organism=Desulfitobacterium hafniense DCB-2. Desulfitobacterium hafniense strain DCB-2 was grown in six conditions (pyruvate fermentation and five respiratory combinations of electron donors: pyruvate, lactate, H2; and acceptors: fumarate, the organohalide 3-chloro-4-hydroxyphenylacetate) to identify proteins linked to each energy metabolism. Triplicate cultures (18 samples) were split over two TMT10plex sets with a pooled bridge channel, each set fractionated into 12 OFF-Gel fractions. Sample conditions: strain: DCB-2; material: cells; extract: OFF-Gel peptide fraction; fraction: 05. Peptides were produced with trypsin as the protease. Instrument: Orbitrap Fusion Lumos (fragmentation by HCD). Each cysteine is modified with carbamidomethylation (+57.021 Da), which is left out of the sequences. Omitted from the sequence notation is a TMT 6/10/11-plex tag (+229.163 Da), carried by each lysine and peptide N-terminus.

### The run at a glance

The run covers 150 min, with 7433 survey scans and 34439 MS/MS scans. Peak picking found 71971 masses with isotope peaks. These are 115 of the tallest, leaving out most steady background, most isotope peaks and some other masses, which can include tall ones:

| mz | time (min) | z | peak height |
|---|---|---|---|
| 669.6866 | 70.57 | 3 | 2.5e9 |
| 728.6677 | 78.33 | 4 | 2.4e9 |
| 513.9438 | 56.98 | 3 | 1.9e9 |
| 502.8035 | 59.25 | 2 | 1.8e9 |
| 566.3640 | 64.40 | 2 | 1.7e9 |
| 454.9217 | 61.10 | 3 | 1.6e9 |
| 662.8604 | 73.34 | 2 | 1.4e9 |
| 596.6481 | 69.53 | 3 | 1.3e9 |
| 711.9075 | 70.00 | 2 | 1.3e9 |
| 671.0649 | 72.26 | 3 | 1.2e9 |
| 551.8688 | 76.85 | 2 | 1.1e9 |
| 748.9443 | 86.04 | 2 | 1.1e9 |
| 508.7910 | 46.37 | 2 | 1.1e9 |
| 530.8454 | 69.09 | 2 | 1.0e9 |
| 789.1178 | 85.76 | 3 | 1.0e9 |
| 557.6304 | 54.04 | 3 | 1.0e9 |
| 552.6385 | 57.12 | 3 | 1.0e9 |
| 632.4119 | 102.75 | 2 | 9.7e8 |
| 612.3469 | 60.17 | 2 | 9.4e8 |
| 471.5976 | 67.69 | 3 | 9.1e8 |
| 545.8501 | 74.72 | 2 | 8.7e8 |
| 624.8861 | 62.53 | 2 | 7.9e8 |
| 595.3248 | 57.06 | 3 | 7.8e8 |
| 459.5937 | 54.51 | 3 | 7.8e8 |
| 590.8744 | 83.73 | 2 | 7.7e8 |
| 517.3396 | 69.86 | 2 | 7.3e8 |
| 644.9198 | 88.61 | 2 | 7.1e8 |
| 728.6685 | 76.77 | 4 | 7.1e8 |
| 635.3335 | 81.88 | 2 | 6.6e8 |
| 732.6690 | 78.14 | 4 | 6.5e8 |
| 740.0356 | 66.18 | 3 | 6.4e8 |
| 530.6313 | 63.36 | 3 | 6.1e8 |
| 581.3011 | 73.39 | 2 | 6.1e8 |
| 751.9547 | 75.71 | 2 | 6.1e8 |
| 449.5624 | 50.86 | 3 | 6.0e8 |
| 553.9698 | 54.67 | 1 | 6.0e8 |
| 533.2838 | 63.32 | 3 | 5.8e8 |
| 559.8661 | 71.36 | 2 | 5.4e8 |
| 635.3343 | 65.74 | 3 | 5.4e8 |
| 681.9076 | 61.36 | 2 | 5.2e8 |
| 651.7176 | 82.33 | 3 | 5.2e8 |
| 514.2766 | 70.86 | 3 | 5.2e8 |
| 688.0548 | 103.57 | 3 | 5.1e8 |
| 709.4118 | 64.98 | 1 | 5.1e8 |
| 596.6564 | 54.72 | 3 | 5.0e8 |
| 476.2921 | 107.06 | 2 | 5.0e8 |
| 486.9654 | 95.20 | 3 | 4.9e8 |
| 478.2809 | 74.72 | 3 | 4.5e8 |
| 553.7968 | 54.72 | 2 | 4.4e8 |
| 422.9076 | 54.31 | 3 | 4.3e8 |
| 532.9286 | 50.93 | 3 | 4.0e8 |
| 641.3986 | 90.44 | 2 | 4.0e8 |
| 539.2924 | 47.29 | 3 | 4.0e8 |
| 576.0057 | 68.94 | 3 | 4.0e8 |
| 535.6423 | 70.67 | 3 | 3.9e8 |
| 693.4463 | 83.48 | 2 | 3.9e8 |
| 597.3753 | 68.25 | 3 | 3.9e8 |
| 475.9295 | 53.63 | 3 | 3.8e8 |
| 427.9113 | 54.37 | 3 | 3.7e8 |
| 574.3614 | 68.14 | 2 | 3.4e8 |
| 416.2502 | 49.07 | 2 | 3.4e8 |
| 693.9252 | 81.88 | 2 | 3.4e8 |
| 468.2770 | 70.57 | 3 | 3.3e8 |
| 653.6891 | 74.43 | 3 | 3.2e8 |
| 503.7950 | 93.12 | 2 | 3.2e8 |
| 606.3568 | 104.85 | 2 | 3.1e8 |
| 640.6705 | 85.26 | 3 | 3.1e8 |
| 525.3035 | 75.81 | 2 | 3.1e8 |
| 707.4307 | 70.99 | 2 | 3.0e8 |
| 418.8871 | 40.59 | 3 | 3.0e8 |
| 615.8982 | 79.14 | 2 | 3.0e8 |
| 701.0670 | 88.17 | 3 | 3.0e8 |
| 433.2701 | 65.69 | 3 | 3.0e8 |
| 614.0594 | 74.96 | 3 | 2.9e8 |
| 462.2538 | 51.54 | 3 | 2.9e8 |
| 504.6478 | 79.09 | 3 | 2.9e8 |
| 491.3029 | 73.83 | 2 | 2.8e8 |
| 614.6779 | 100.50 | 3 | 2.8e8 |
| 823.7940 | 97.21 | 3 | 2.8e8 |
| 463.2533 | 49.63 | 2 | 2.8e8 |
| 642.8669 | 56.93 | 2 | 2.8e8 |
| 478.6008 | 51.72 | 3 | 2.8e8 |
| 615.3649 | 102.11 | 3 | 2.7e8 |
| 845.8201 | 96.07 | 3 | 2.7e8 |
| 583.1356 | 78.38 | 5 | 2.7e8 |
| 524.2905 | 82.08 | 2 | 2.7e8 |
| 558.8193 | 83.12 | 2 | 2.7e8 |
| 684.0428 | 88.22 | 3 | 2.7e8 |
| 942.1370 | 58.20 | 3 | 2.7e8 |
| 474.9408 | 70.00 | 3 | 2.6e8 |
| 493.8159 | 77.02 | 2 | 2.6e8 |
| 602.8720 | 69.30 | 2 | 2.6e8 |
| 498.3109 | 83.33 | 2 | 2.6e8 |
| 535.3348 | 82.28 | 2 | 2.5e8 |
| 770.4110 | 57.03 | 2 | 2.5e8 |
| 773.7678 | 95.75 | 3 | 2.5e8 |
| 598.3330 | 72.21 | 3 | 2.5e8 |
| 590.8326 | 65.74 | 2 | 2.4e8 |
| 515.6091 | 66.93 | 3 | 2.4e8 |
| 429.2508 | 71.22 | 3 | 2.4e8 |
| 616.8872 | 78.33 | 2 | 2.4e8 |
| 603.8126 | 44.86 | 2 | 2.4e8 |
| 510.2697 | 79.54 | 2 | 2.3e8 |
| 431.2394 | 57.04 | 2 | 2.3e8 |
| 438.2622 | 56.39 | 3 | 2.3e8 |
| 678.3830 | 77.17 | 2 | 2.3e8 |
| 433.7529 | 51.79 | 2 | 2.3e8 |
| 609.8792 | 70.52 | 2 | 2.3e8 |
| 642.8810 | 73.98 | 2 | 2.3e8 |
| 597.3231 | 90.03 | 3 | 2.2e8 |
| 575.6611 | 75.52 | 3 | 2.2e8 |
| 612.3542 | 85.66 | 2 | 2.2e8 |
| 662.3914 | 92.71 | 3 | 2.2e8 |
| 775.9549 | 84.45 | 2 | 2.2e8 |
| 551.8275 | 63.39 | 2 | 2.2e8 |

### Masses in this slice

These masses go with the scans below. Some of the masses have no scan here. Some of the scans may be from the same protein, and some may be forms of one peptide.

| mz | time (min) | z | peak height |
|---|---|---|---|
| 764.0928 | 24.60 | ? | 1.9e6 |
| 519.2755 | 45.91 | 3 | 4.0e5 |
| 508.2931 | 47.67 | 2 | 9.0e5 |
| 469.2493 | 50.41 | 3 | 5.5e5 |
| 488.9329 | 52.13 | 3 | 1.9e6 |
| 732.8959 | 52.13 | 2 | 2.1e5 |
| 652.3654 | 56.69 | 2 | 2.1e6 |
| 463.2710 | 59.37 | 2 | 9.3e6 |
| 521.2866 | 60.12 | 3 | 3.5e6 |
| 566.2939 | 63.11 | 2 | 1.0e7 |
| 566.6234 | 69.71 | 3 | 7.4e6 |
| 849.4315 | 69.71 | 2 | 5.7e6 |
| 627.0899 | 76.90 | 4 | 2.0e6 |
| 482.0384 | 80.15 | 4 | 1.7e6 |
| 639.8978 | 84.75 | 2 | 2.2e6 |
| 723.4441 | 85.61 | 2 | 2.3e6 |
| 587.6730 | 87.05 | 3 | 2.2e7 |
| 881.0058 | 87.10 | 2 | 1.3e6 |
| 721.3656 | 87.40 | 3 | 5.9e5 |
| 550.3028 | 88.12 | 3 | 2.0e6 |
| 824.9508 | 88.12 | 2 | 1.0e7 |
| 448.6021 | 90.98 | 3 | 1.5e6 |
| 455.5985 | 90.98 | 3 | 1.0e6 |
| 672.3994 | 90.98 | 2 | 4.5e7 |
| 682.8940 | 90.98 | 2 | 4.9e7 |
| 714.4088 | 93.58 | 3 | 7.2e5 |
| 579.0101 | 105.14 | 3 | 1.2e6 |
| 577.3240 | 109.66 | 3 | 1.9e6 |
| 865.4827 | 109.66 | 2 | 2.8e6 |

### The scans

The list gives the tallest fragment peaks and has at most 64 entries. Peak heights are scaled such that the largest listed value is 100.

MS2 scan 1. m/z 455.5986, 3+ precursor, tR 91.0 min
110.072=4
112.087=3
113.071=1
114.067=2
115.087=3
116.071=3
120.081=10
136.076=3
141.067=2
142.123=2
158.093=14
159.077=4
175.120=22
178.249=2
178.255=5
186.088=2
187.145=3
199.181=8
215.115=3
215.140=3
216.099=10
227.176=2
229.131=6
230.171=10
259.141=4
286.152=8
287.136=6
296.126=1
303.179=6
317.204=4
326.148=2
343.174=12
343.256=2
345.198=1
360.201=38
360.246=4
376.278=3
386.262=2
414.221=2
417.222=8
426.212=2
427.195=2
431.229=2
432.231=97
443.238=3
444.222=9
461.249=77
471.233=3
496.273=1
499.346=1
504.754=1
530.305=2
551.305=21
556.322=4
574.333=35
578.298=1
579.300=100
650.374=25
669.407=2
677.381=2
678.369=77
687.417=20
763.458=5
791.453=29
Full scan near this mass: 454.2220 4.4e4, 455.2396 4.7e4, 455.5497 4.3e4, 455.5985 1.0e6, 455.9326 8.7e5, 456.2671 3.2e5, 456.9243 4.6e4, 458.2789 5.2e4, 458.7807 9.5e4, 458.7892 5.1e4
Assigned peaks: {"R-17 immonium": 112.09, "F immonium": 120.08, "TG-18 internal": 141.07, "y1-17": 158.09, "TG internal": 159.08, "y1": 175.12, "GGA internal": 186.09, "IT-28 internal": 187.15, "LI-28 internal": 199.18, "IT internal": 215.14, "TGG internal": 216.10, "LI internal": 227.18, "y2-17": 229.13, "intact tag": 230.17, "y3-17": 286.15, "TGGA internal": 287.14, "y3": 303.18, "b1": 317.20, "y4-17": 343.17, "y4": 360.20, "b2-18": 414.22, "b2": 432.23, "y5-18": 443.24, "y5-17": 444.22, "y5": 461.25, "a3": 551.31, "y6-18": 556.32, "y6": 574.33, "b3": 579.30, "a4": 650.37, "y7-18": 669.41, "b4": 678.37, "y7": 687.42, "a5": 763.46, "b5": 791.45}
Hits:
1. SDFVLITGGAR (99%)
From: Adenosylcobinamide kinase (Dhaf_3286, B8G2F4)

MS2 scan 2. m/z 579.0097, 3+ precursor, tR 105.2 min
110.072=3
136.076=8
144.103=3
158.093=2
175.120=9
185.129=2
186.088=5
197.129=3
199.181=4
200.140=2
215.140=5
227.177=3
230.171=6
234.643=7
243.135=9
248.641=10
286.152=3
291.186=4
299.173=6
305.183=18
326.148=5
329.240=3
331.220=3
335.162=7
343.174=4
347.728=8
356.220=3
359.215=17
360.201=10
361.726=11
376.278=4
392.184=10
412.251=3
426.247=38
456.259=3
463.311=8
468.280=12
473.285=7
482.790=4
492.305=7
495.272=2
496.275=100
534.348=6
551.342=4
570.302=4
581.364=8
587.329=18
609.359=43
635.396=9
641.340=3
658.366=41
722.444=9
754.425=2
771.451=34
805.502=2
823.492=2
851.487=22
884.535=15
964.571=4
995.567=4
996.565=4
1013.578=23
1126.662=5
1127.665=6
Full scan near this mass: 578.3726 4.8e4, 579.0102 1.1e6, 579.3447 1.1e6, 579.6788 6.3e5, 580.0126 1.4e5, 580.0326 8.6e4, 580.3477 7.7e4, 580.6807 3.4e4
Assigned peaks: {"H immonium": 110.07, "y1-17": 158.09, "y1": 175.12, "LA internal": 185.13, "AN internal": 186.09, "II-28 internal": 199.18, "IE-28 internal": 215.14, "II internal": 227.18, "intact tag": 230.17, "IE internal": 243.14, "b2^2": 248.64, "y2-17": 286.15, "LAN internal": 299.17, "b3^2": 305.18, "a1": 331.22, "y3-17": 343.17, "IIE internal": 356.22, "b1": 359.22, "y3": 360.20, "b4^2": 361.73, "b5^2": 426.25, "y4-17": 456.26, "a2": 468.28, "y4": 473.29, "b6^2": 482.79, "b2": 496.28, "y5-17": 570.30, "a3": 581.36, "y5": 587.33, "b3": 609.36, "y6-17": 641.34, "y6": 658.37, "b4": 722.44, "y7-17": 754.43, "y7": 771.45, "a5": 823.49, "b5": 851.49, "y8": 884.54, "b6": 964.57, "y9-18": 995.57, "y9-18 M+1": 996.57, "y9": 1013.58, "y10": 1126.66, "y10 M+1": 1127.67}
Hits:
1. EHIIEILANLGQR (99%)
From: 1-(5-phosphoribosyl)-5-amino-4-imidazole-carboxylate (AIR) carboxylase (Dhaf_2912, B8FYL2)

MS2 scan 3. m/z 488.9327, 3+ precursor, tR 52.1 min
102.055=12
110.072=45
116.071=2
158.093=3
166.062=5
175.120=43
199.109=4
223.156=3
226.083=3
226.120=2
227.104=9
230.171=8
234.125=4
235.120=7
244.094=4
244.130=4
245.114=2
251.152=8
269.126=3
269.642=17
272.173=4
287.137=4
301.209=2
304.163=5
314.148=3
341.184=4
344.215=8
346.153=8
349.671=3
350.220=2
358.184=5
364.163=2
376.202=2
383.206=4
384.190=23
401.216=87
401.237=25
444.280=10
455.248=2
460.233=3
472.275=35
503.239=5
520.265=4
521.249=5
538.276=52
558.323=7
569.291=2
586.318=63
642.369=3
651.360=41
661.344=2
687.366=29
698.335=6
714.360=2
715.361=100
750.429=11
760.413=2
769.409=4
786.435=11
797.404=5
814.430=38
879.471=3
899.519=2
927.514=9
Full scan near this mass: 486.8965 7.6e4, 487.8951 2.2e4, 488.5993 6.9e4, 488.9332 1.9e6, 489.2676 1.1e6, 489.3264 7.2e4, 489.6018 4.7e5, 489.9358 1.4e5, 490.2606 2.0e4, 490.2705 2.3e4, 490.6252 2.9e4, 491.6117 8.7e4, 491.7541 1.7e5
Assigned peaks: {"E immonium": 102.06, "H immonium": 110.07, "y1-17": 158.09, "y1": 175.12, "PE-28 internal": 199.11, "IH-28 internal": 223.16, "NE-18 internal": 226.08, "PE internal": 227.10, "intact tag": 230.17, "HP internal": 235.12, "NE internal": 244.09, "IH internal": 251.15, "y4^2": 269.64, "y2-17": 287.14, "y2": 304.16, "b1": 344.22, "HPE-18 internal": 346.15, "VIH internal": 350.22, "HPE internal": 364.16, "y3-18": 383.21, "y3-17": 384.19, "y3": 401.22, "b2": 401.24, "a3": 444.28, "b3-17": 455.25, "b3": 472.28, "y4-18": 520.27, "y4-17": 521.25, "y4": 538.28, "a4": 558.32, "b4-17": 569.29, "b4": 586.32, "y5": 651.36, "a5": 687.37, "b5-17": 698.34, "b5": 715.36, "y6": 750.43, "a6": 786.44, "b6-17": 797.40, "b6": 814.43, "y7": 879.47, "a7": 899.52, "b7": 927.51}
Hits:
1. NGANEVIHPER (99%)
From: TrkA-N domain protein (Dhaf_1585, B8FPB0)

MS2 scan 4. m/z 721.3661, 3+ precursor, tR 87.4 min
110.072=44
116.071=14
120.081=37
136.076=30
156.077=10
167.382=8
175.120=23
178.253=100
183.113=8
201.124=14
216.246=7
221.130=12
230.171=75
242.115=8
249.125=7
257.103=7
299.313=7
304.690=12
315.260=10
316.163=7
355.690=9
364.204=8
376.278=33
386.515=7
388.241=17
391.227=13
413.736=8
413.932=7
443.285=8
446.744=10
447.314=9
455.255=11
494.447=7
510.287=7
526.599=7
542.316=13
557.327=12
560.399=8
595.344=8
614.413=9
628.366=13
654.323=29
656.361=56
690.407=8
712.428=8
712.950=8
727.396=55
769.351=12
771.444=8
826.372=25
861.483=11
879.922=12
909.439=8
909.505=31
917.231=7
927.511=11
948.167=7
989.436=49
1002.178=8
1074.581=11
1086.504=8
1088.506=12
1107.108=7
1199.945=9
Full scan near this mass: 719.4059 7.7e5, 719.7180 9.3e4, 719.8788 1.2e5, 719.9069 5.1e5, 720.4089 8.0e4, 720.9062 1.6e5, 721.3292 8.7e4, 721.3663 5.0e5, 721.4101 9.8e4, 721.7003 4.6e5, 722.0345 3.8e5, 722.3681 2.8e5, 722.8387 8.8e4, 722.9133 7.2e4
Assigned peaks: {"F immonium": 120.08, "Y immonium": 136.08, "y1": 175.12, "intact tag": 230.17, "y3-17": 316.16, "b2": 388.24, "b4": 542.32, "a5": 628.37, "y6": 654.32, "b5": 656.36, "b6": 727.40, "y7": 769.35, "y8": 826.37, "b8-18": 909.51, "b8": 927.51, "y9": 989.44, "b9": 1074.58, "y10": 1088.51}
Hits:
1. GTPGNAVTFVYGDSYAASR (99%)
From: Transport permease protein (Dhaf_4466, B8FVR7)

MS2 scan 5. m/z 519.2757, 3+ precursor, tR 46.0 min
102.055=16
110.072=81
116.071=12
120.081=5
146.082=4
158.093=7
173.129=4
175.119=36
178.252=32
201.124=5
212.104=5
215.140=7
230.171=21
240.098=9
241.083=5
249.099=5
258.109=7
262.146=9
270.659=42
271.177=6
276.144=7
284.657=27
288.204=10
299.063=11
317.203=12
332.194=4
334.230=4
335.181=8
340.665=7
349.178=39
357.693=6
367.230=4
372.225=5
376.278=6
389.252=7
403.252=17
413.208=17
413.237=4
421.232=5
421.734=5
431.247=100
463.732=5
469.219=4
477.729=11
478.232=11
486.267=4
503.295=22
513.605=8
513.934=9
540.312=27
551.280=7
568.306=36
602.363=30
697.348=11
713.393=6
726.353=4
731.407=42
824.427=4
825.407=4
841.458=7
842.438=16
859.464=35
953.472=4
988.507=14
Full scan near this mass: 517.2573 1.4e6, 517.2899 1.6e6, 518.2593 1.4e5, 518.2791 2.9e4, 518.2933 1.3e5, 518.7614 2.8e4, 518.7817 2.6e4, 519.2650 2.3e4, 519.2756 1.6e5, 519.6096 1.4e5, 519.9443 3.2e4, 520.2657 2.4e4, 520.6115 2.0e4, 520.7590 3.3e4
Assigned peaks: {"E immonium": 102.06, "H immonium": 110.07, "y1-17": 158.09, "y1": 175.12, "TL internal": 215.14, "intact tag": 230.17, "EQ-18 internal": 240.10, "EQ internal": 258.11, "y2-17": 271.18, "b3-17^2": 276.14, "b3^2": 284.66, "y2": 288.20, "b1": 317.20, "b4-17^2": 340.67, "b4^2": 349.18, "y6-17^2": 357.69, "y3-17": 372.23, "y3": 389.25, "a2": 403.25, "b5^2": 413.21, "b2-18": 413.24, "y7-18^2": 421.23, "y7-18^2 M+1": 421.73, "b2": 431.25, "b6-17^2": 469.22, "b6^2": 477.73, "b6^2 M+1": 478.23, "y4-17": 486.27, "y4": 503.30, "a3": 540.31, "b3-17": 551.28, "b3": 568.31, "y5": 602.36, "b4": 697.35, "y6-18": 713.39, "y6": 731.41, "b5": 825.41, "y7-18": 841.46, "y7-17": 842.44, "y7": 859.46, "y8": 988.51}
Hits:
1. SNHEQEVNTLR (99%)

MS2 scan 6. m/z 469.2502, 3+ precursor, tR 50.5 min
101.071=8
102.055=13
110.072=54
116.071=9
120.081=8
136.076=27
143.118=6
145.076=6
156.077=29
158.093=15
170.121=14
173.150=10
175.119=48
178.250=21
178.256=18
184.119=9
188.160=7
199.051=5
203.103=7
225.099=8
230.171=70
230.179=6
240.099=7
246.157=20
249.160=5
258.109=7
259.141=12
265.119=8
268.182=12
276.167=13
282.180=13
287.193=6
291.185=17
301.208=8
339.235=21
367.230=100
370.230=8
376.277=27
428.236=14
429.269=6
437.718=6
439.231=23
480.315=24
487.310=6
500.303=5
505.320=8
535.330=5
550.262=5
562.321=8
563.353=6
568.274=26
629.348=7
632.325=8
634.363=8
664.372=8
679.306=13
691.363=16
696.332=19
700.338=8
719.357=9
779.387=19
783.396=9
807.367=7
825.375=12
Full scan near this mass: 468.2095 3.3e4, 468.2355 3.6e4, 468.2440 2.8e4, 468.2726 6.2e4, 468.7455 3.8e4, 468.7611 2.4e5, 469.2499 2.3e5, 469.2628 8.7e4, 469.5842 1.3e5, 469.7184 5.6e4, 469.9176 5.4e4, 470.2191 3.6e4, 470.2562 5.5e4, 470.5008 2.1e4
Assigned peaks: {"Q immonium": 101.07, "E immonium": 102.06, "H immonium": 110.07, "Y immonium": 136.08, "y1-17": 158.09, "y1": 175.12, "b1^2": 184.12, "intact tag": 230.17, "EQ-18 internal": 240.10, "EQ internal": 258.11, "y2-17": 259.14, "YT internal": 265.12, "y2": 276.17, "b3-18^2": 282.18, "b3^2": 291.19, "a1": 339.24, "b1": 367.23, "y3": 439.23, "b2": 480.32, "y4-18": 550.26, "b3-18": 563.35, "y4": 568.27, "y5-17": 679.31, "y5": 696.33, "y6-18": 807.37, "y6": 825.38}
Hits:
1. HLTEQEYTR (99%)
From: Adenosylcobinamide kinase (Dhaf_3286, B8G2F4)

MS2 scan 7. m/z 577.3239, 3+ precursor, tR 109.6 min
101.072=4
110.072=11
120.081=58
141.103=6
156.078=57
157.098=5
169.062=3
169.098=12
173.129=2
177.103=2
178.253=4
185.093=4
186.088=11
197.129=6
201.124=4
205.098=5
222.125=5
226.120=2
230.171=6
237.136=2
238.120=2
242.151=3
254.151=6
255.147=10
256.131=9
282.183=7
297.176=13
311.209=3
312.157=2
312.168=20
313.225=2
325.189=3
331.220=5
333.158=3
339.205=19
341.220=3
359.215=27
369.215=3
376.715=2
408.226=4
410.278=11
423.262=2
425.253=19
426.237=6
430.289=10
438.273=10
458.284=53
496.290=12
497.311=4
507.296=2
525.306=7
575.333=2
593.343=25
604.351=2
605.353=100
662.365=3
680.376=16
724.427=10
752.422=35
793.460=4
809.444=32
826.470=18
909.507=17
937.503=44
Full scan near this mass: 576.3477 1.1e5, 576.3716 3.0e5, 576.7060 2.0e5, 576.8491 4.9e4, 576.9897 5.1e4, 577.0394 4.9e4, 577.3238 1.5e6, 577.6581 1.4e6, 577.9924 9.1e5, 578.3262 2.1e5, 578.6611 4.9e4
Assigned peaks: {"Q immonium": 101.07, "H immonium": 110.07, "F immonium": 120.08, "PA-28 internal": 141.10, "y1": 156.08, "GV internal": 157.10, "PA internal": 169.10, "IS-28 internal": 173.13, "FG-28 internal": 177.10, "SP internal": 185.09, "GQ internal": 186.09, "IS internal": 201.12, "FG internal": 205.10, "intact tag": 230.17, "y2-18": 237.14, "SPA-18 internal": 238.12, "QI internal": 242.15, "y2": 255.15, "SPA internal": 256.13, "PAL internal": 282.18, "y6^2": 297.18, "y3": 312.17, "a1": 331.22, "FGQ internal": 333.16, "PALG internal": 339.21, "ALGV internal": 341.22, "b1": 359.22, "ISPA internal": 369.22, "y4": 425.25, "QISP internal": 426.24, "a2": 430.29, "PALGV internal": 438.27, "b2": 458.28, "y5": 496.29, "y6": 593.34, "b3": 605.35, "y7-18": 662.37, "y7": 680.38, "a4": 724.43, "b4": 752.42, "y8": 793.46, "b5": 809.44, "a6": 909.51, "b6": 937.50}
Hits:
1. EVFFGQISPALGVH (99%)
From: DegV family protein (Dhaf_2816, B8FXC1)

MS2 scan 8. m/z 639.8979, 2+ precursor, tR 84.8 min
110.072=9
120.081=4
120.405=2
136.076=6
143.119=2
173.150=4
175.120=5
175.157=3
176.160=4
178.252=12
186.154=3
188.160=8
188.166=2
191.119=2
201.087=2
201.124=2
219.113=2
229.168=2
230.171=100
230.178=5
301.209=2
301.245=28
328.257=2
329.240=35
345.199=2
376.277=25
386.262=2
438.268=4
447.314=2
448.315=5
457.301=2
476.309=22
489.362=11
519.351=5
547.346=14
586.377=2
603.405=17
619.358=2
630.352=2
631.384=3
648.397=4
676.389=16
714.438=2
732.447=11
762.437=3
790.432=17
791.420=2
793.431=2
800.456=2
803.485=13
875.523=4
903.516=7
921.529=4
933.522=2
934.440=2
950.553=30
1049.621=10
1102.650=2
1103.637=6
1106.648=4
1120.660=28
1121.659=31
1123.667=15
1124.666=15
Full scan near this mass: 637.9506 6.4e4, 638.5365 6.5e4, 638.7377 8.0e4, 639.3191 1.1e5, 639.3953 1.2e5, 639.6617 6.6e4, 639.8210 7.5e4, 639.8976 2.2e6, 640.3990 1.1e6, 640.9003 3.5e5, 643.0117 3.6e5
Assigned peaks: {"F immonium": 120.08, "FA-28 internal": 191.12, "AE internal": 201.09, "FA internal": 219.11, "intact tag": 230.17, "a1": 301.25, "b1": 329.24, "y1": 376.28, "a2": 448.32, "b2": 476.31, "y2": 489.36, "a3": 519.35, "b3": 547.35, "y3-17": 586.38, "y3": 603.41, "precursor-17^2": 631.38, "a4": 648.40, "b4": 676.39, "y4-18": 714.44, "y4": 732.45, "a5": 762.44, "b5": 790.43, "y5": 803.49, "a6": 875.52, "b6": 903.52, "y6-17": 933.52, "y6": 950.55}
Hits:
1. VFAENLK (99%)
From: RNA binding S1 domain protein (Dhaf_1388, B8G2C6)

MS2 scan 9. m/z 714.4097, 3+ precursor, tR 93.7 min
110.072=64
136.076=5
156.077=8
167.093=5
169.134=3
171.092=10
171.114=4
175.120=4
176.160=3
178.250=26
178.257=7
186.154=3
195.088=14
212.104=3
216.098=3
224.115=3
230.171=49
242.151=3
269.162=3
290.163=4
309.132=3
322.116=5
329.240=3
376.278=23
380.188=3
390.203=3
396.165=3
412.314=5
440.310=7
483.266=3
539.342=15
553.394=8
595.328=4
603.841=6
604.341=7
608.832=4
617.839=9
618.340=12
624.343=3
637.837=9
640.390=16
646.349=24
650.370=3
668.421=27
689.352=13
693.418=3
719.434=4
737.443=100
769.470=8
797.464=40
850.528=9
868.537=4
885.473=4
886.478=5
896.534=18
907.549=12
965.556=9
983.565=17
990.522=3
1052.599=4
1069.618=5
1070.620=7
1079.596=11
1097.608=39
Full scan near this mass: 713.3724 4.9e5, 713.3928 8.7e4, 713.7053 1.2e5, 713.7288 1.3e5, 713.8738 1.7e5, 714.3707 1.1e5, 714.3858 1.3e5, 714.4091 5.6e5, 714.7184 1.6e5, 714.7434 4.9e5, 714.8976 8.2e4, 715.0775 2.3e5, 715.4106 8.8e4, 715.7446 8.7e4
Assigned peaks: {"H immonium": 110.07, "Y immonium": 136.08, "HG-28 internal": 167.09, "GI internal": 171.11, "HG internal": 195.09, "intact tag": 230.17, "NHG internal": 309.13, "y1": 376.28, "SNHG internal": 396.17, "a2": 412.31, "b2": 440.31, "y2": 539.34, "b3": 553.39, "b9-18^2": 608.83, "b9^2": 617.84, "b9^2 M+1": 618.34, "b10-17^2": 637.84, "y3": 640.39, "b10^2": 646.35, "b4": 668.42, "y4-18": 719.43, "y4": 737.44, "a5": 769.47, "b5": 797.46, "y5": 850.53, "a6": 868.54, "b6": 896.53, "y6": 907.55, "b7-18": 965.56, "b7": 983.57, "a8": 1069.62, "a8 M+1": 1070.62, "b8-18": 1079.60, "b8": 1097.61}
Hits:
1. PILDEVSNHGIPTYK (99%)
From: HTH OST-type domain-containing protein (Dhaf_2652, B8FW66)

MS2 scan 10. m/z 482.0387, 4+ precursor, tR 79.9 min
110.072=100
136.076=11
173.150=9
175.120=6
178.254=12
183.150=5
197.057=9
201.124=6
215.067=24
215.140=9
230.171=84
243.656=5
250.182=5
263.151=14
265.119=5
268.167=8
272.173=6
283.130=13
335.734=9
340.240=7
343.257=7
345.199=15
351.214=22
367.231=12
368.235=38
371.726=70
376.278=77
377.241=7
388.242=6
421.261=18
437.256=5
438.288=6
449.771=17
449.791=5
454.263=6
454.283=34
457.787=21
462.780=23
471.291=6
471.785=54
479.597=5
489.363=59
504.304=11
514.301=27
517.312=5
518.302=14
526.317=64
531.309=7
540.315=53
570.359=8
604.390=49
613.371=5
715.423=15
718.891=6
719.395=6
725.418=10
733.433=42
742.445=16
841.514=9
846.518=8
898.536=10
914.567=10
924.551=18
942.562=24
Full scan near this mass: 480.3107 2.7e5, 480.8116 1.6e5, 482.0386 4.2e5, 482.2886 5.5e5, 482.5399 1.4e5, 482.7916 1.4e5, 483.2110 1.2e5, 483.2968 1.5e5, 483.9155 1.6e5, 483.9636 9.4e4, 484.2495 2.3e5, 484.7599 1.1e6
Assigned peaks: {"H immonium": 110.07, "VT internal": 201.12, "intact tag": 230.17, "b2^2": 250.18, "b1": 343.26, "b4^2": 371.73, "y1": 376.28, "b5^2": 421.26, "b6-18^2": 462.78, "b6^2": 471.79, "b10^3": 479.60, "y2": 489.36, "b7-18^2": 531.31, "b7^2": 540.32, "y3": 604.39, "y4-18": 715.42, "b10^2": 718.89, "b10^2 M+1": 719.40, "b4-17": 725.42, "y4": 733.43, "b4": 742.45, "b5": 841.51, "y5": 846.52, "a6": 914.57, "b6-18": 924.55, "b6": 942.56}
Hits:
1. LRQDVTHLEDLK (99%)
From: RNA binding S1 domain protein (Dhaf_1388, B8G2C6)

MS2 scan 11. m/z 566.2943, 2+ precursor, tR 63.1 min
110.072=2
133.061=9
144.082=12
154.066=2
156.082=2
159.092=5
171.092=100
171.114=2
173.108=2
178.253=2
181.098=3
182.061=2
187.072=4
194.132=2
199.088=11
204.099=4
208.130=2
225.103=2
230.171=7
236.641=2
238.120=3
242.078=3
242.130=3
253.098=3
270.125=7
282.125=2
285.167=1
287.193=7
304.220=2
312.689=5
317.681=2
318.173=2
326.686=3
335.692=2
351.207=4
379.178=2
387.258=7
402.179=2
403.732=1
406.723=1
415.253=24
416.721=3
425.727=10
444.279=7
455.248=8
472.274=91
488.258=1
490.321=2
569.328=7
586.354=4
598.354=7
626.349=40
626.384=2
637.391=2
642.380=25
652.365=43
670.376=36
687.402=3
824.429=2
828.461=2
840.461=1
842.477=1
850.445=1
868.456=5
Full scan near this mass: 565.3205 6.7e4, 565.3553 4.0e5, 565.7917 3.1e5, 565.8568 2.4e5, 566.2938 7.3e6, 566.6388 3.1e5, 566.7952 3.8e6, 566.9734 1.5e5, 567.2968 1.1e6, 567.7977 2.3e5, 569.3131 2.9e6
Assigned peaks: nothing assigned
Hits: unidentified

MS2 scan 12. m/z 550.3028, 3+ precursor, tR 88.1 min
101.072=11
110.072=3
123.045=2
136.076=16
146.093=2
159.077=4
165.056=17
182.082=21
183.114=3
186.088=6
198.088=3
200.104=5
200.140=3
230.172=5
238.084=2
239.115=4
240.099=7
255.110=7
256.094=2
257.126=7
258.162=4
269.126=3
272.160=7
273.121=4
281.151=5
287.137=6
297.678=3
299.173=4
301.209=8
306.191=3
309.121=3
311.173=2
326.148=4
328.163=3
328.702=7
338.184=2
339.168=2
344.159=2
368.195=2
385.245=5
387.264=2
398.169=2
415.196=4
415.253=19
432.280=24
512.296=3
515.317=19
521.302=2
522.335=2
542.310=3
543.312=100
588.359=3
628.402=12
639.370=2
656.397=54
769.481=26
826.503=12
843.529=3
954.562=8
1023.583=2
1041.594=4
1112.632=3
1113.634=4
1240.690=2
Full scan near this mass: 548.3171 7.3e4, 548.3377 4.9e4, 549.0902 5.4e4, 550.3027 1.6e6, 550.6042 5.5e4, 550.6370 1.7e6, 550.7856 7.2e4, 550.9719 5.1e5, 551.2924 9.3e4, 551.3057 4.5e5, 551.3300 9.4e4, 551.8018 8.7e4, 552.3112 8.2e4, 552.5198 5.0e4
Assigned peaks: {"Q immonium": 101.07, "Y immonium": 136.08, "SA internal": 159.08, "y1": 182.08, "GQ internal": 186.09, "AQ internal": 200.10, "intact tag": 230.17, "GQS-18 internal": 255.11, "QQ internal": 257.13, "QSA-18 internal": 269.13, "GQS internal": 273.12, "y2": 281.15, "QSA internal": 287.14, "LGQ internal": 299.17, "b1": 301.21, "AQQ internal": 328.16, "GQSA internal": 344.16, "QSAQ internal": 415.20, "b2": 415.25, "a3": 515.32, "b3": 543.31, "a4": 628.40, "b4-17": 639.37, "b4": 656.40, "b5": 769.48, "b6": 826.50, "b7": 954.56, "b8-18": 1023.58, "b8": 1041.59, "b9": 1112.63, "b9 M+1": 1113.63, "b10": 1240.69}
Hits:
1. ANQILGQSAQQVY (99%)
From: Adenosylcobinamide kinase (Dhaf_3286, B8G2F4)

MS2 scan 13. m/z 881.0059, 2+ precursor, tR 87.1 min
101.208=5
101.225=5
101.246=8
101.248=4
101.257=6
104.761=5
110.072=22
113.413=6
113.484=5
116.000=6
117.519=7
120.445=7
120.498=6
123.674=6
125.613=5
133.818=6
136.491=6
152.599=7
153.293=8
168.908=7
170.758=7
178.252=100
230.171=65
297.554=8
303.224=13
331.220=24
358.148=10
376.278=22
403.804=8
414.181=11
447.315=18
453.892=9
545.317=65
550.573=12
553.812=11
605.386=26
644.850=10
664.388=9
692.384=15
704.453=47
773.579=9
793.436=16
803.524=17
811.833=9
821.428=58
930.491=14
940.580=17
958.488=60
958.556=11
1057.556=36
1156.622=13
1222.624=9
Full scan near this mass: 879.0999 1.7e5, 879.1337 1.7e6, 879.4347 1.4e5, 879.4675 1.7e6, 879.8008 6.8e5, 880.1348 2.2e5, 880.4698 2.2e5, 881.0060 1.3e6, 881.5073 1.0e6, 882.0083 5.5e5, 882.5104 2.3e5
Assigned peaks: {"H immonium": 110.07, "intact tag": 230.17, "a1": 303.22, "b1": 331.22, "y1": 376.28, "FEH internal": 414.18, "y2": 447.32, "b3": 545.32, "y4": 605.39, "a4": 664.39, "b4": 692.38, "y5": 704.45, "a5": 793.44, "y6": 803.52, "b5": 821.43, "a6": 930.49, "y7": 940.58, "b6": 958.49, "b7": 1057.56, "b8": 1156.62}
Hits:
1. TVDFEHVVASAK (99%)
From: DegV family protein (Dhaf_2816, B8FXC1)

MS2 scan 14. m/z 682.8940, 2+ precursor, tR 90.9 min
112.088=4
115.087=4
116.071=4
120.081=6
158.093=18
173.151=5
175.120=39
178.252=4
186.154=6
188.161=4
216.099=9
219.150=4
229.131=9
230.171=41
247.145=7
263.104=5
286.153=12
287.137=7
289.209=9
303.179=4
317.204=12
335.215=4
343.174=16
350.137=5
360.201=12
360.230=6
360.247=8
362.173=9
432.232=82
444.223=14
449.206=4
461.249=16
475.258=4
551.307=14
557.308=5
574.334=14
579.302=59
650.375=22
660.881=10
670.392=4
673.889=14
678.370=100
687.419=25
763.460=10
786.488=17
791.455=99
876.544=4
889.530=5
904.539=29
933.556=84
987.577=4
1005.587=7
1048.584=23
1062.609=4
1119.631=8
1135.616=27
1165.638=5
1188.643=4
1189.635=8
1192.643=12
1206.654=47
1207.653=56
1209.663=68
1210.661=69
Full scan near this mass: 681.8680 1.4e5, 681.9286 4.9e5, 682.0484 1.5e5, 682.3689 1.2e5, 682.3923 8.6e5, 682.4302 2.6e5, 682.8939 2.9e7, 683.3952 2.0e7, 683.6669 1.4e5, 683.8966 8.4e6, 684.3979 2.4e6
The same neutral mass as scan 1, in a different charge state and at about the same time. The peaks in common include scan 1's b4, b5, y1, y3, y4, y5, y6 and y7.
Assigned peaks: {"R-17 immonium": 112.09, "F immonium": 120.08, "y1-17": 158.09, "y1": 175.12, "TGG internal": 216.10, "FV-28 internal": 219.15, "y2-17": 229.13, "intact tag": 230.17, "FV internal": 247.15, "DF internal": 263.10, "y3-17": 286.15, "TGGA internal": 287.14, "a1": 289.21, "y3": 303.18, "b1": 317.20, "y4-17": 343.17, "y4": 360.20, "FVL internal": 360.23, "DFV internal": 362.17, "b2": 432.23, "y5-17": 444.22, "y5": 461.25, "DFVL internal": 475.26, "a3": 551.31, "y6-17": 557.31, "y6": 574.33, "b3": 579.30, "a4": 650.38, "y7-17": 670.39, "precursor-18^2": 673.89, "b4": 678.37, "y7": 687.42, "a5": 763.46, "y8": 786.49, "b5": 791.46, "a6": 876.54, "b6": 904.54, "y9": 933.56, "b7-18": 987.58, "b7": 1005.59, "y10": 1048.58, "b8": 1062.61, "b9": 1119.63}
Hits:
1. SDFVLITGGAR (99%)
From: Adenosylcobinamide kinase (Dhaf_3286, B8G2F4)

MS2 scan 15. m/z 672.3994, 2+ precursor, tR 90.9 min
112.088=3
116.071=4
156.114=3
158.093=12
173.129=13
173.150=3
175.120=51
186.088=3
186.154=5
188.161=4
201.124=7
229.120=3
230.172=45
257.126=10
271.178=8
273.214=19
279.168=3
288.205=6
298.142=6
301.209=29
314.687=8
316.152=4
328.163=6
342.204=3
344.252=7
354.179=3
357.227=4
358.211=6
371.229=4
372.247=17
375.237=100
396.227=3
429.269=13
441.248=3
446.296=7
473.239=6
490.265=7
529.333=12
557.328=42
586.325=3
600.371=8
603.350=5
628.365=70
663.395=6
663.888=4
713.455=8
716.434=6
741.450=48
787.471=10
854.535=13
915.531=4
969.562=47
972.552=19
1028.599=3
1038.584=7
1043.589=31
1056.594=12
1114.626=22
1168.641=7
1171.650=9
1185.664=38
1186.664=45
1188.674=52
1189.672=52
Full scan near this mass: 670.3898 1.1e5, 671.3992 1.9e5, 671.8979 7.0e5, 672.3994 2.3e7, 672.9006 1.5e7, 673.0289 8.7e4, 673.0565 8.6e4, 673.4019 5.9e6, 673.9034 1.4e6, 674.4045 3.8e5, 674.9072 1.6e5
Assigned peaks: {"R-17 immonium": 112.09, "y1-17": 158.09, "SL-28 internal": 173.13, "y1": 175.12, "GQ internal": 186.09, "SL internal": 201.12, "LD internal": 229.12, "intact tag": 230.17, "AGQ internal": 257.13, "y2-17": 271.18, "a1": 273.21, "y2": 288.21, "LDS-18 internal": 298.14, "b1": 301.21, "LDS internal": 316.15, "AGQA internal": 328.16, "LLD internal": 342.20, "a2": 344.25, "y3-18": 357.23, "y3-17": 358.21, "b2": 372.25, "y3": 375.24, "b3": 429.27, "y4-17": 473.24, "y4": 490.27, "a4": 529.33, "b4": 557.33, "y5-17": 586.33, "a5": 600.37, "y5": 603.35, "b5": 628.37, "precursor-18^2": 663.40, "precursor-17^2": 663.89, "a6": 713.46, "y6": 716.43, "b6": 741.45, "y7": 787.47, "b7": 854.54, "y8": 915.53, "b8": 969.56, "y9": 972.55, "a9": 1028.60, "b9-18": 1038.58, "y10": 1043.59, "b9": 1056.59}
Hits:
1. AAGQALLDSLR (99%)
From: Adenosylcobinamide kinase (Dhaf_3286, B8G2F4)

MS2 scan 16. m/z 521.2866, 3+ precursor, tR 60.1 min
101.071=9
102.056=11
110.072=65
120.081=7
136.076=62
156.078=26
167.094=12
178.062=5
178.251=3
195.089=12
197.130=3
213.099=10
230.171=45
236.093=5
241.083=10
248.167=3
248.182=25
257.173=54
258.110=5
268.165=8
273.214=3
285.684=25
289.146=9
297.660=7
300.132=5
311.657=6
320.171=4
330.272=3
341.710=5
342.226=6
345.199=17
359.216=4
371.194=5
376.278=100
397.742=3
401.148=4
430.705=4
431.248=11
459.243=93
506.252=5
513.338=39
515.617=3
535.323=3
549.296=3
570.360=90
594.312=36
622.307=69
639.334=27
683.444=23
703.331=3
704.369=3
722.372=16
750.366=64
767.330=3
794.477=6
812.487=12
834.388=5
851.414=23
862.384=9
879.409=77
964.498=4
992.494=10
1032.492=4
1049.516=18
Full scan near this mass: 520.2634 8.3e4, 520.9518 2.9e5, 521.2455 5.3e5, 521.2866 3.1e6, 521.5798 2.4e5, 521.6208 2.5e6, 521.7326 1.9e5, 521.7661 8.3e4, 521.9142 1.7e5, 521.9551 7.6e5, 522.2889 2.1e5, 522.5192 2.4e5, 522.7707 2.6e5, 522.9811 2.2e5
Assigned peaks: {"Q immonium": 101.07, "E immonium": 102.06, "H immonium": 110.07, "Y immonium": 136.08, "GH-28 internal": 167.09, "GH internal": 195.09, "intact tag": 230.17, "y2^2": 257.17, "QE internal": 258.11, "y3^2": 285.68, "y4^2": 342.23, "b1": 345.20, "QEL internal": 371.19, "y1": 376.28, "y5-18^2": 397.74, "a2": 431.25, "b2": 459.24, "y2": 513.34, "precursor-17^3": 515.62, "y3": 570.36, "a3": 594.31, "b3": 622.31, "y4": 683.44, "a4": 722.37, "b4": 750.37, "y5-18": 794.48, "y5": 812.49, "a5": 851.41, "b5-17": 862.38, "b5": 879.41, "a6": 964.50, "b6": 992.49, "b7-17": 1032.49, "b7": 1049.52}
Hits:
1. DNYQELGHK (99%)
From: Peptidase C39-like domain-containing protein (Dhaf_0986, B8FYF9)

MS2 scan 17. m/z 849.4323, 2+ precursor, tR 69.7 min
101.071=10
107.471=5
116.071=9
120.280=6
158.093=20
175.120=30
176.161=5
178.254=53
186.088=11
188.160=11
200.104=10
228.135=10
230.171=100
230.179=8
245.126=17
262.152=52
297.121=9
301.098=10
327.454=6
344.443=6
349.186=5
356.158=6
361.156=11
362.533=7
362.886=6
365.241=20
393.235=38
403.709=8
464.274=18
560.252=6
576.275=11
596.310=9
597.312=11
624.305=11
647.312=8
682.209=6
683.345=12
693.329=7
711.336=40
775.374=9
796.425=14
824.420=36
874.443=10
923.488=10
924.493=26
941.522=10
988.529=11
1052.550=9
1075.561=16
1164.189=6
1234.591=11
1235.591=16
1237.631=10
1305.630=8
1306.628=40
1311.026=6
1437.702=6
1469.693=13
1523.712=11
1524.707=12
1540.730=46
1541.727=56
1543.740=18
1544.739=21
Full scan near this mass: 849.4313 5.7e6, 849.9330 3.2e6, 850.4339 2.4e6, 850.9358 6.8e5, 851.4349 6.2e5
Assigned peaks: {"Q immonium": 101.07, "y1-17": 158.09, "y1": 175.12, "intact tag": 230.17, "y2-17": 245.13, "y2": 262.15, "CSI internal": 361.16, "a1": 365.24, "b1": 393.24, "b2": 464.27, "y5": 576.28, "a3": 596.31, "b3": 624.31, "y6": 647.31, "a4": 683.35, "b4-18": 693.33, "b4": 711.34, "y7": 775.37, "a5": 796.43, "b5": 824.42, "y8": 874.44, "b6": 923.49, "y11": 1234.59, "y11 M+1": 1235.59, "y12": 1305.63}
Hits:
1. YACSIVQANAESR (99%)
From: Uncharacterized protein (Dhaf_3429, B8FPL5)

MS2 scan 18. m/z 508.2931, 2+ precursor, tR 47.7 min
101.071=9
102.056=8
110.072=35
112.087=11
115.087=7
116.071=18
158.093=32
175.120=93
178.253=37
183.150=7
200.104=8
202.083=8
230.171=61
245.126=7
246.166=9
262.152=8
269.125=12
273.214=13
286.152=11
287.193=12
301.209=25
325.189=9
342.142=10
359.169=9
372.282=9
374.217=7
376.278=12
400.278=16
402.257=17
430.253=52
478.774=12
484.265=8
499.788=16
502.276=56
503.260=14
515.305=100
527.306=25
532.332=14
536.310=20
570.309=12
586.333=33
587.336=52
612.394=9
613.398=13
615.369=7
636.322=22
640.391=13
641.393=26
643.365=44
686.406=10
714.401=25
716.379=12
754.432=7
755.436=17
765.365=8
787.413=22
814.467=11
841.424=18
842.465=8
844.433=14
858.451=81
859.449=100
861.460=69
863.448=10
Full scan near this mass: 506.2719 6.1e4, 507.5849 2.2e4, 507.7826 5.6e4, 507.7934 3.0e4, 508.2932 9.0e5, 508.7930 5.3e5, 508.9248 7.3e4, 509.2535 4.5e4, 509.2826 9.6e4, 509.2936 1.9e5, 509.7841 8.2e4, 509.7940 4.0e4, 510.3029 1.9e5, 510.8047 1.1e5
Assigned peaks: {"E immonium": 102.06, "R-17 immonium": 112.09, "y1-17": 158.09, "y1": 175.12, "intact tag": 230.17, "y2-17": 245.13, "y2": 262.15, "a1": 273.21, "b1": 301.21, "PIN internal": 325.19, "y3-17": 359.17, "a2": 402.26, "b2": 430.25, "b3": 527.31, "y5": 586.33, "a4": 612.39, "b4": 640.39, "b5": 754.43}
Hits:
1. AEPINSR (99%)
From: DegV family protein (Dhaf_2816, B8FXC1)

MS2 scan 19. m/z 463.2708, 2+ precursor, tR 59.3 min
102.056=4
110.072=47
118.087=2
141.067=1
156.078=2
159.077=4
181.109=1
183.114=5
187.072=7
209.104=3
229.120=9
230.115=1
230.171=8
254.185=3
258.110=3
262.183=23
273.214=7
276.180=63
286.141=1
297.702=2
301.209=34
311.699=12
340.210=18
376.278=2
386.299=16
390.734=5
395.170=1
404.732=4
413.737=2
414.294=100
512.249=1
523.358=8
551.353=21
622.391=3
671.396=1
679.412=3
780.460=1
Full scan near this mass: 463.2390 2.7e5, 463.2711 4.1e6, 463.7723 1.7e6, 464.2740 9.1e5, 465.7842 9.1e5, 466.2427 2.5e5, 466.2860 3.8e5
Assigned peaks: {"E immonium": 102.06, "H immonium": 110.07, "y1": 118.09, "GE-28 internal": 159.08, "HA-28 internal": 181.11, "GE internal": 187.07, "HA internal": 209.10, "y2-18": 229.12, "intact tag": 230.17, "AGE internal": 258.11, "a1": 273.21, "y3-18": 286.14, "b1": 301.21, "b4^2": 311.70, "b5^2": 340.21, "a2": 386.30, "HAGE internal": 395.17, "b6^2": 404.73, "b2": 414.29, "y5": 512.25, "a3": 523.36, "b3": 551.35, "b4": 622.39, "b5": 679.41}
Hits:
1. AIHAGEV (99%)
From: 1-(5-phosphoribosyl)-5-amino-4-imidazole-carboxylate (AIR) carboxylase (Dhaf_2912, B8FYL2)

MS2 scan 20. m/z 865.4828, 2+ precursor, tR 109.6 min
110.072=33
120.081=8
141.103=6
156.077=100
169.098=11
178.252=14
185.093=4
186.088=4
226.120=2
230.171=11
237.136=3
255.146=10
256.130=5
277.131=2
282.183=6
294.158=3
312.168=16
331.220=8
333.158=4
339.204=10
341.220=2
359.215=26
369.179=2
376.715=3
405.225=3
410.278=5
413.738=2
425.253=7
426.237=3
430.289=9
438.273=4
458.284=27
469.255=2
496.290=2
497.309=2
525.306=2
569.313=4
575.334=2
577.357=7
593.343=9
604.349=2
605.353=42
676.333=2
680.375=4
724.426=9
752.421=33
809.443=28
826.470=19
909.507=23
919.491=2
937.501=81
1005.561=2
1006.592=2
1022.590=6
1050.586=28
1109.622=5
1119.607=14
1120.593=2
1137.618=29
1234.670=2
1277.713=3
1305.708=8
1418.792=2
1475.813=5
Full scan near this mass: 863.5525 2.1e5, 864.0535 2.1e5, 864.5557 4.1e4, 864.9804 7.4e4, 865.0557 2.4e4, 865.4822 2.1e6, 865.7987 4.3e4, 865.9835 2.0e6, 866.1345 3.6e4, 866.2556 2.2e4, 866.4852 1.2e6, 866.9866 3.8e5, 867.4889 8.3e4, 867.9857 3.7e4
Same neutral mass as scan 7, in a different charge state and at about the same time. Shared peaks include that scan's b6, y1, y2, y3, y4, y5, y6 and y7.
Assigned peaks: {"H immonium": 110.07, "F immonium": 120.08, "PA-28 internal": 141.10, "y1": 156.08, "PA internal": 169.10, "SP internal": 185.09, "GQ internal": 186.09, "intact tag": 230.17, "y2-18": 237.14, "y2": 255.15, "SPA internal": 256.13, "PAL internal": 282.18, "y3-18": 294.16, "y3": 312.17, "a1": 331.22, "FGQ internal": 333.16, "PALG internal": 339.20, "ALGV internal": 341.22, "b1": 359.22, "y4": 425.25, "QISP internal": 426.24, "a2": 430.29, "PALGV internal": 438.27, "b2": 458.28, "y5": 496.29, "a3": 577.36, "y6": 593.34, "b3": 605.35, "y7": 680.38, "a4": 724.43, "b4": 752.42, "b5": 809.44, "a6": 909.51, "b6-18": 919.49, "b6": 937.50, "a7": 1022.59, "b7": 1050.59, "a8": 1109.62, "b8-18": 1119.61, "b8-17": 1120.59, "b8": 1137.62, "b9": 1234.67, "a10": 1277.71, "b10": 1305.71, "b11": 1418.79, "b12": 1475.81}
Hits:
1. EVFFGQISPALGVH (99%)
From: DegV family protein (Dhaf_2816, B8FXC1)

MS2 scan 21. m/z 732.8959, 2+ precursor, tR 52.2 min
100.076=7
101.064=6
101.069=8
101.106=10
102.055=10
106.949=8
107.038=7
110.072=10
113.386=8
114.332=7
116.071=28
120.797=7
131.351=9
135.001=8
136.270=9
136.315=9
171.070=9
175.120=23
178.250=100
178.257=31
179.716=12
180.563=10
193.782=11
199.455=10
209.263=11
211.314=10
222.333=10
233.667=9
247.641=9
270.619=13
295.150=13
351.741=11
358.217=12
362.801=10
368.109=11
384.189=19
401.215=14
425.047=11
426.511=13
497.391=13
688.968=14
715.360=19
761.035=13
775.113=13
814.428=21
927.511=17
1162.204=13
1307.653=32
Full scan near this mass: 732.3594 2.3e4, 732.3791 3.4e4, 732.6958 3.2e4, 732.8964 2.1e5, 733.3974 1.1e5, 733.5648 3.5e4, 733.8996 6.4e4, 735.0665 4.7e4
Same neutral mass as scan 3, in a different charge state and at about the same time. Shared peaks include scan 3's b5, b6, b7, y1 and y3.
Assigned peaks: {"E immonium": 102.06, "H immonium": 110.07, "y1": 175.12, "y3-17": 384.19, "y3": 401.22, "b5": 715.36, "b6": 814.43, "b7": 927.51}
Hits:
1. NGANEVIHPER (99%)
From: TrkA-N domain protein (Dhaf_1585, B8FPB0)

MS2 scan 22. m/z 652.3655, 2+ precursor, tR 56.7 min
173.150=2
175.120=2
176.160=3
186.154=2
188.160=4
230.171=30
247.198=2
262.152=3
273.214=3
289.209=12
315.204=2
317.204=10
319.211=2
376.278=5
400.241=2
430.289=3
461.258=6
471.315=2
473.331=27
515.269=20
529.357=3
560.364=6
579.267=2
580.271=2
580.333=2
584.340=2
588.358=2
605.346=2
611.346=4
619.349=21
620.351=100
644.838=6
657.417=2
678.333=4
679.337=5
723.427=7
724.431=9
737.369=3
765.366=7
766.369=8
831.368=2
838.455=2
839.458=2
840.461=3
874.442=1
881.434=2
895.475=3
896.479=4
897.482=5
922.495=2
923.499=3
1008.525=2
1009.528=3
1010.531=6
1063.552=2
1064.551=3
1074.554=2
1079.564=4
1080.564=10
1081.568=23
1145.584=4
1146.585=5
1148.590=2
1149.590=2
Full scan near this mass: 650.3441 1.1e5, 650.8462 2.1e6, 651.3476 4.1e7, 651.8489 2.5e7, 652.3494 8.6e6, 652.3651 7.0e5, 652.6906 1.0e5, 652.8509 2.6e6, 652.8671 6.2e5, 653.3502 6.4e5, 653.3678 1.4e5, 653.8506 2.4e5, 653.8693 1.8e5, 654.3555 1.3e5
Compared with scan 17, this peptide measures about 394.13 Da lighter. Shared peaks include scan 17's y1, y2 and y8. Shifted by that mass: that scan's b4 to 317.20 (b1 here), b5 to 430.29 (b2 here), b6 to 529.36 (b3 here).
Assigned peaks: {"y1": 175.12, "intact tag": 230.17, "y2": 262.15, "a1": 289.21, "b1": 317.20, "b2": 430.29, "b3": 529.36, "b4": 657.42, "y8": 874.44}
Hits:
1. SIVQANAESR (75%)
From: Uncharacterized protein (Dhaf_3429, B8FPL5), if the peptide is right

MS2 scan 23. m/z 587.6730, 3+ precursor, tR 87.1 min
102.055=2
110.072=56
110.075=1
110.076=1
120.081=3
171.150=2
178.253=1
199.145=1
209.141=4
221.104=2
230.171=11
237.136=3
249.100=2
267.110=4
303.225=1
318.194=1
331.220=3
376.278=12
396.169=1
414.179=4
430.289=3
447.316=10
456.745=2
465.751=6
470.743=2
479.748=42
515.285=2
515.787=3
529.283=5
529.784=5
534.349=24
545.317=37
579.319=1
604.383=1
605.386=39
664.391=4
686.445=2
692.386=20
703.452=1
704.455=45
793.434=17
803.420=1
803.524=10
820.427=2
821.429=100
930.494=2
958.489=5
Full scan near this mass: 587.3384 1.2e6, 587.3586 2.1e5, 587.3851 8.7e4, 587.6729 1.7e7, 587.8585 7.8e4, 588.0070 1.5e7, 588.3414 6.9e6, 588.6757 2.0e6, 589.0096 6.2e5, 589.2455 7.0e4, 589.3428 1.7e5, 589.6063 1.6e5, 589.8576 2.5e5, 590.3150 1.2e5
The same neutral mass as scan 13, in a different charge state and at about the same time. The peaks in common include scan 13's b4, b5, b6, y1, y2, y4, y5 and y6.
Assigned peaks: {"E immonium": 102.06, "H immonium": 110.07, "F immonium": 120.08, "VV-28 internal": 171.15, "VV internal": 199.15, "HV-28 internal": 209.14, "intact tag": 230.17, "HV internal": 237.14, "EH-18 internal": 249.10, "EH internal": 267.11, "a1": 303.23, "b1": 331.22, "y1": 376.28, "FEH-18 internal": 396.17, "FEH internal": 414.18, "b2": 430.29, "y2": 447.32, "b6-18^2": 470.74, "b6^2": 479.75, "b7^2": 529.28, "b7^2 M+1": 529.78, "y3": 534.35, "b3": 545.32, "y4": 605.39, "a4": 664.39, "y5-18": 686.45, "b4": 692.39, "y5": 704.46, "a5": 793.43, "b5-18": 803.42, "y6": 803.52, "b5": 821.43, "a6": 930.49, "b6": 958.49}
Hits:
1. TVDFEHVVASAK (99%)
From: DegV family protein (Dhaf_2816, B8FXC1)

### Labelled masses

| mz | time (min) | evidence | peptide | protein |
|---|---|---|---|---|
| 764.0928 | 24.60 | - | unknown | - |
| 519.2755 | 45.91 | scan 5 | SNHEQEVNTLR | - |
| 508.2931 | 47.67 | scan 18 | AEPINSR | DegV family protein (B8FXC1) |
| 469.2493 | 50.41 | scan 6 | HLTEQEYTR | Adenosylcobinamide kinase (B8G2F4) |
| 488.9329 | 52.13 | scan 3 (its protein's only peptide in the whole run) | NGANEVIHPER | TrkA-N domain protein (B8FPB0) (rests on one peptide) |
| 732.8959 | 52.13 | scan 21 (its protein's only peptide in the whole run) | NGANEVIHPER | TrkA-N domain protein (B8FPB0) (rests on one peptide) |
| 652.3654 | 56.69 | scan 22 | SIVQANAESR (uncertain) | Uncharacterized protein (B8FPL5), if the peptide is right |
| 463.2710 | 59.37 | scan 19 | AIHAGEV | 1-(5-phosphoribosyl)-5-amino-4-imidazole-carboxylate (AIR) carboxylase (B8FYL2) |
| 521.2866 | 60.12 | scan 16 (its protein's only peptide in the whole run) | DNYQELGHK | Peptidase C39-like domain-containing protein (B8FYF9) (rests on one peptide) |
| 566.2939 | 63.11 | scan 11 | unknown | - |
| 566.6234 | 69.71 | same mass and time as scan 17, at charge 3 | YACSIVQANAESR | Uncharacterized protein (B8FPL5) |
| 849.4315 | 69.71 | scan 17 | YACSIVQANAESR | Uncharacterized protein (B8FPL5) |
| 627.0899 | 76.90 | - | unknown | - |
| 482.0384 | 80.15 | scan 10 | LRQDVTHLEDLK | RNA binding S1 domain protein (B8G2C6) |
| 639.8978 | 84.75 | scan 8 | VFAENLK | RNA binding S1 domain protein (B8G2C6) |
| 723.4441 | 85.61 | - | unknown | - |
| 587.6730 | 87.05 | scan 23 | TVDFEHVVASAK | DegV family protein (B8FXC1) |
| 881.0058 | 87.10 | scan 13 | TVDFEHVVASAK | DegV family protein (B8FXC1) |
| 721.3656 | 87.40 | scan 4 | GTPGNAVTFVYGDSYAASR | Transport permease protein (B8FVR7) |
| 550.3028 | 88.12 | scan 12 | ANQILGQSAQQVY | Adenosylcobinamide kinase (B8G2F4) |
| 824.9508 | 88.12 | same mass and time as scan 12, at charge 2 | ANQILGQSAQQVY | Adenosylcobinamide kinase (B8G2F4) |
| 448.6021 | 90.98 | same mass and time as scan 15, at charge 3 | AAGQALLDSLR | Adenosylcobinamide kinase (B8G2F4) |
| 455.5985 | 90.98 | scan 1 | SDFVLITGGAR | Adenosylcobinamide kinase (B8G2F4) |
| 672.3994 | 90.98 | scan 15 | AAGQALLDSLR | Adenosylcobinamide kinase (B8G2F4) |
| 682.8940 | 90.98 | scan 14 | SDFVLITGGAR | Adenosylcobinamide kinase (B8G2F4) |
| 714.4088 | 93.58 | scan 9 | PILDEVSNHGIPTYK | HTH OST-type domain-containing protein (B8FW66) |
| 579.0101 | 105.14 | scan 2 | EHIIEILANLGQR | 1-(5-phosphoribosyl)-5-amino-4-imidazole-carboxylate (AIR) carboxylase (B8FYL2) |
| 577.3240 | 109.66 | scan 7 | EVFFGQISPALGVH | DegV family protein (B8FXC1) |
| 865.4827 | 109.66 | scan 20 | EVFFGQISPALGVH | DegV family protein (B8FXC1) |

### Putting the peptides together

- Scans 1, 6, 12, 14 and 15: 4 peptides of Adenosylcobinamide kinase (Dhaf_3286, B8G2F4). These scans cover residues 2-12, 103-111, 166-178 and 190-200 of its 204 residues.
- Scans 2 and 19: 2 peptides of 1-(5-phosphoribosyl)-5-amino-4-imidazole-carboxylate (AIR) carboxylase (Dhaf_2912, B8FYL2). These scans cover residues 62-74 and 247-253 of its 253 residues.
- Scans 7, 13, 18, 20 and 23: 3 peptides of DegV family protein (Dhaf_2816, B8FXC1). These scans cover residues 2-8, 145-156 and 262-275 of its 293 residues.
- Scans 8 and 10: 2 peptides of RNA binding S1 domain protein (Dhaf_1388, B8G2C6). These scans cover residues 295-301 and 629-640 of its 721 residues.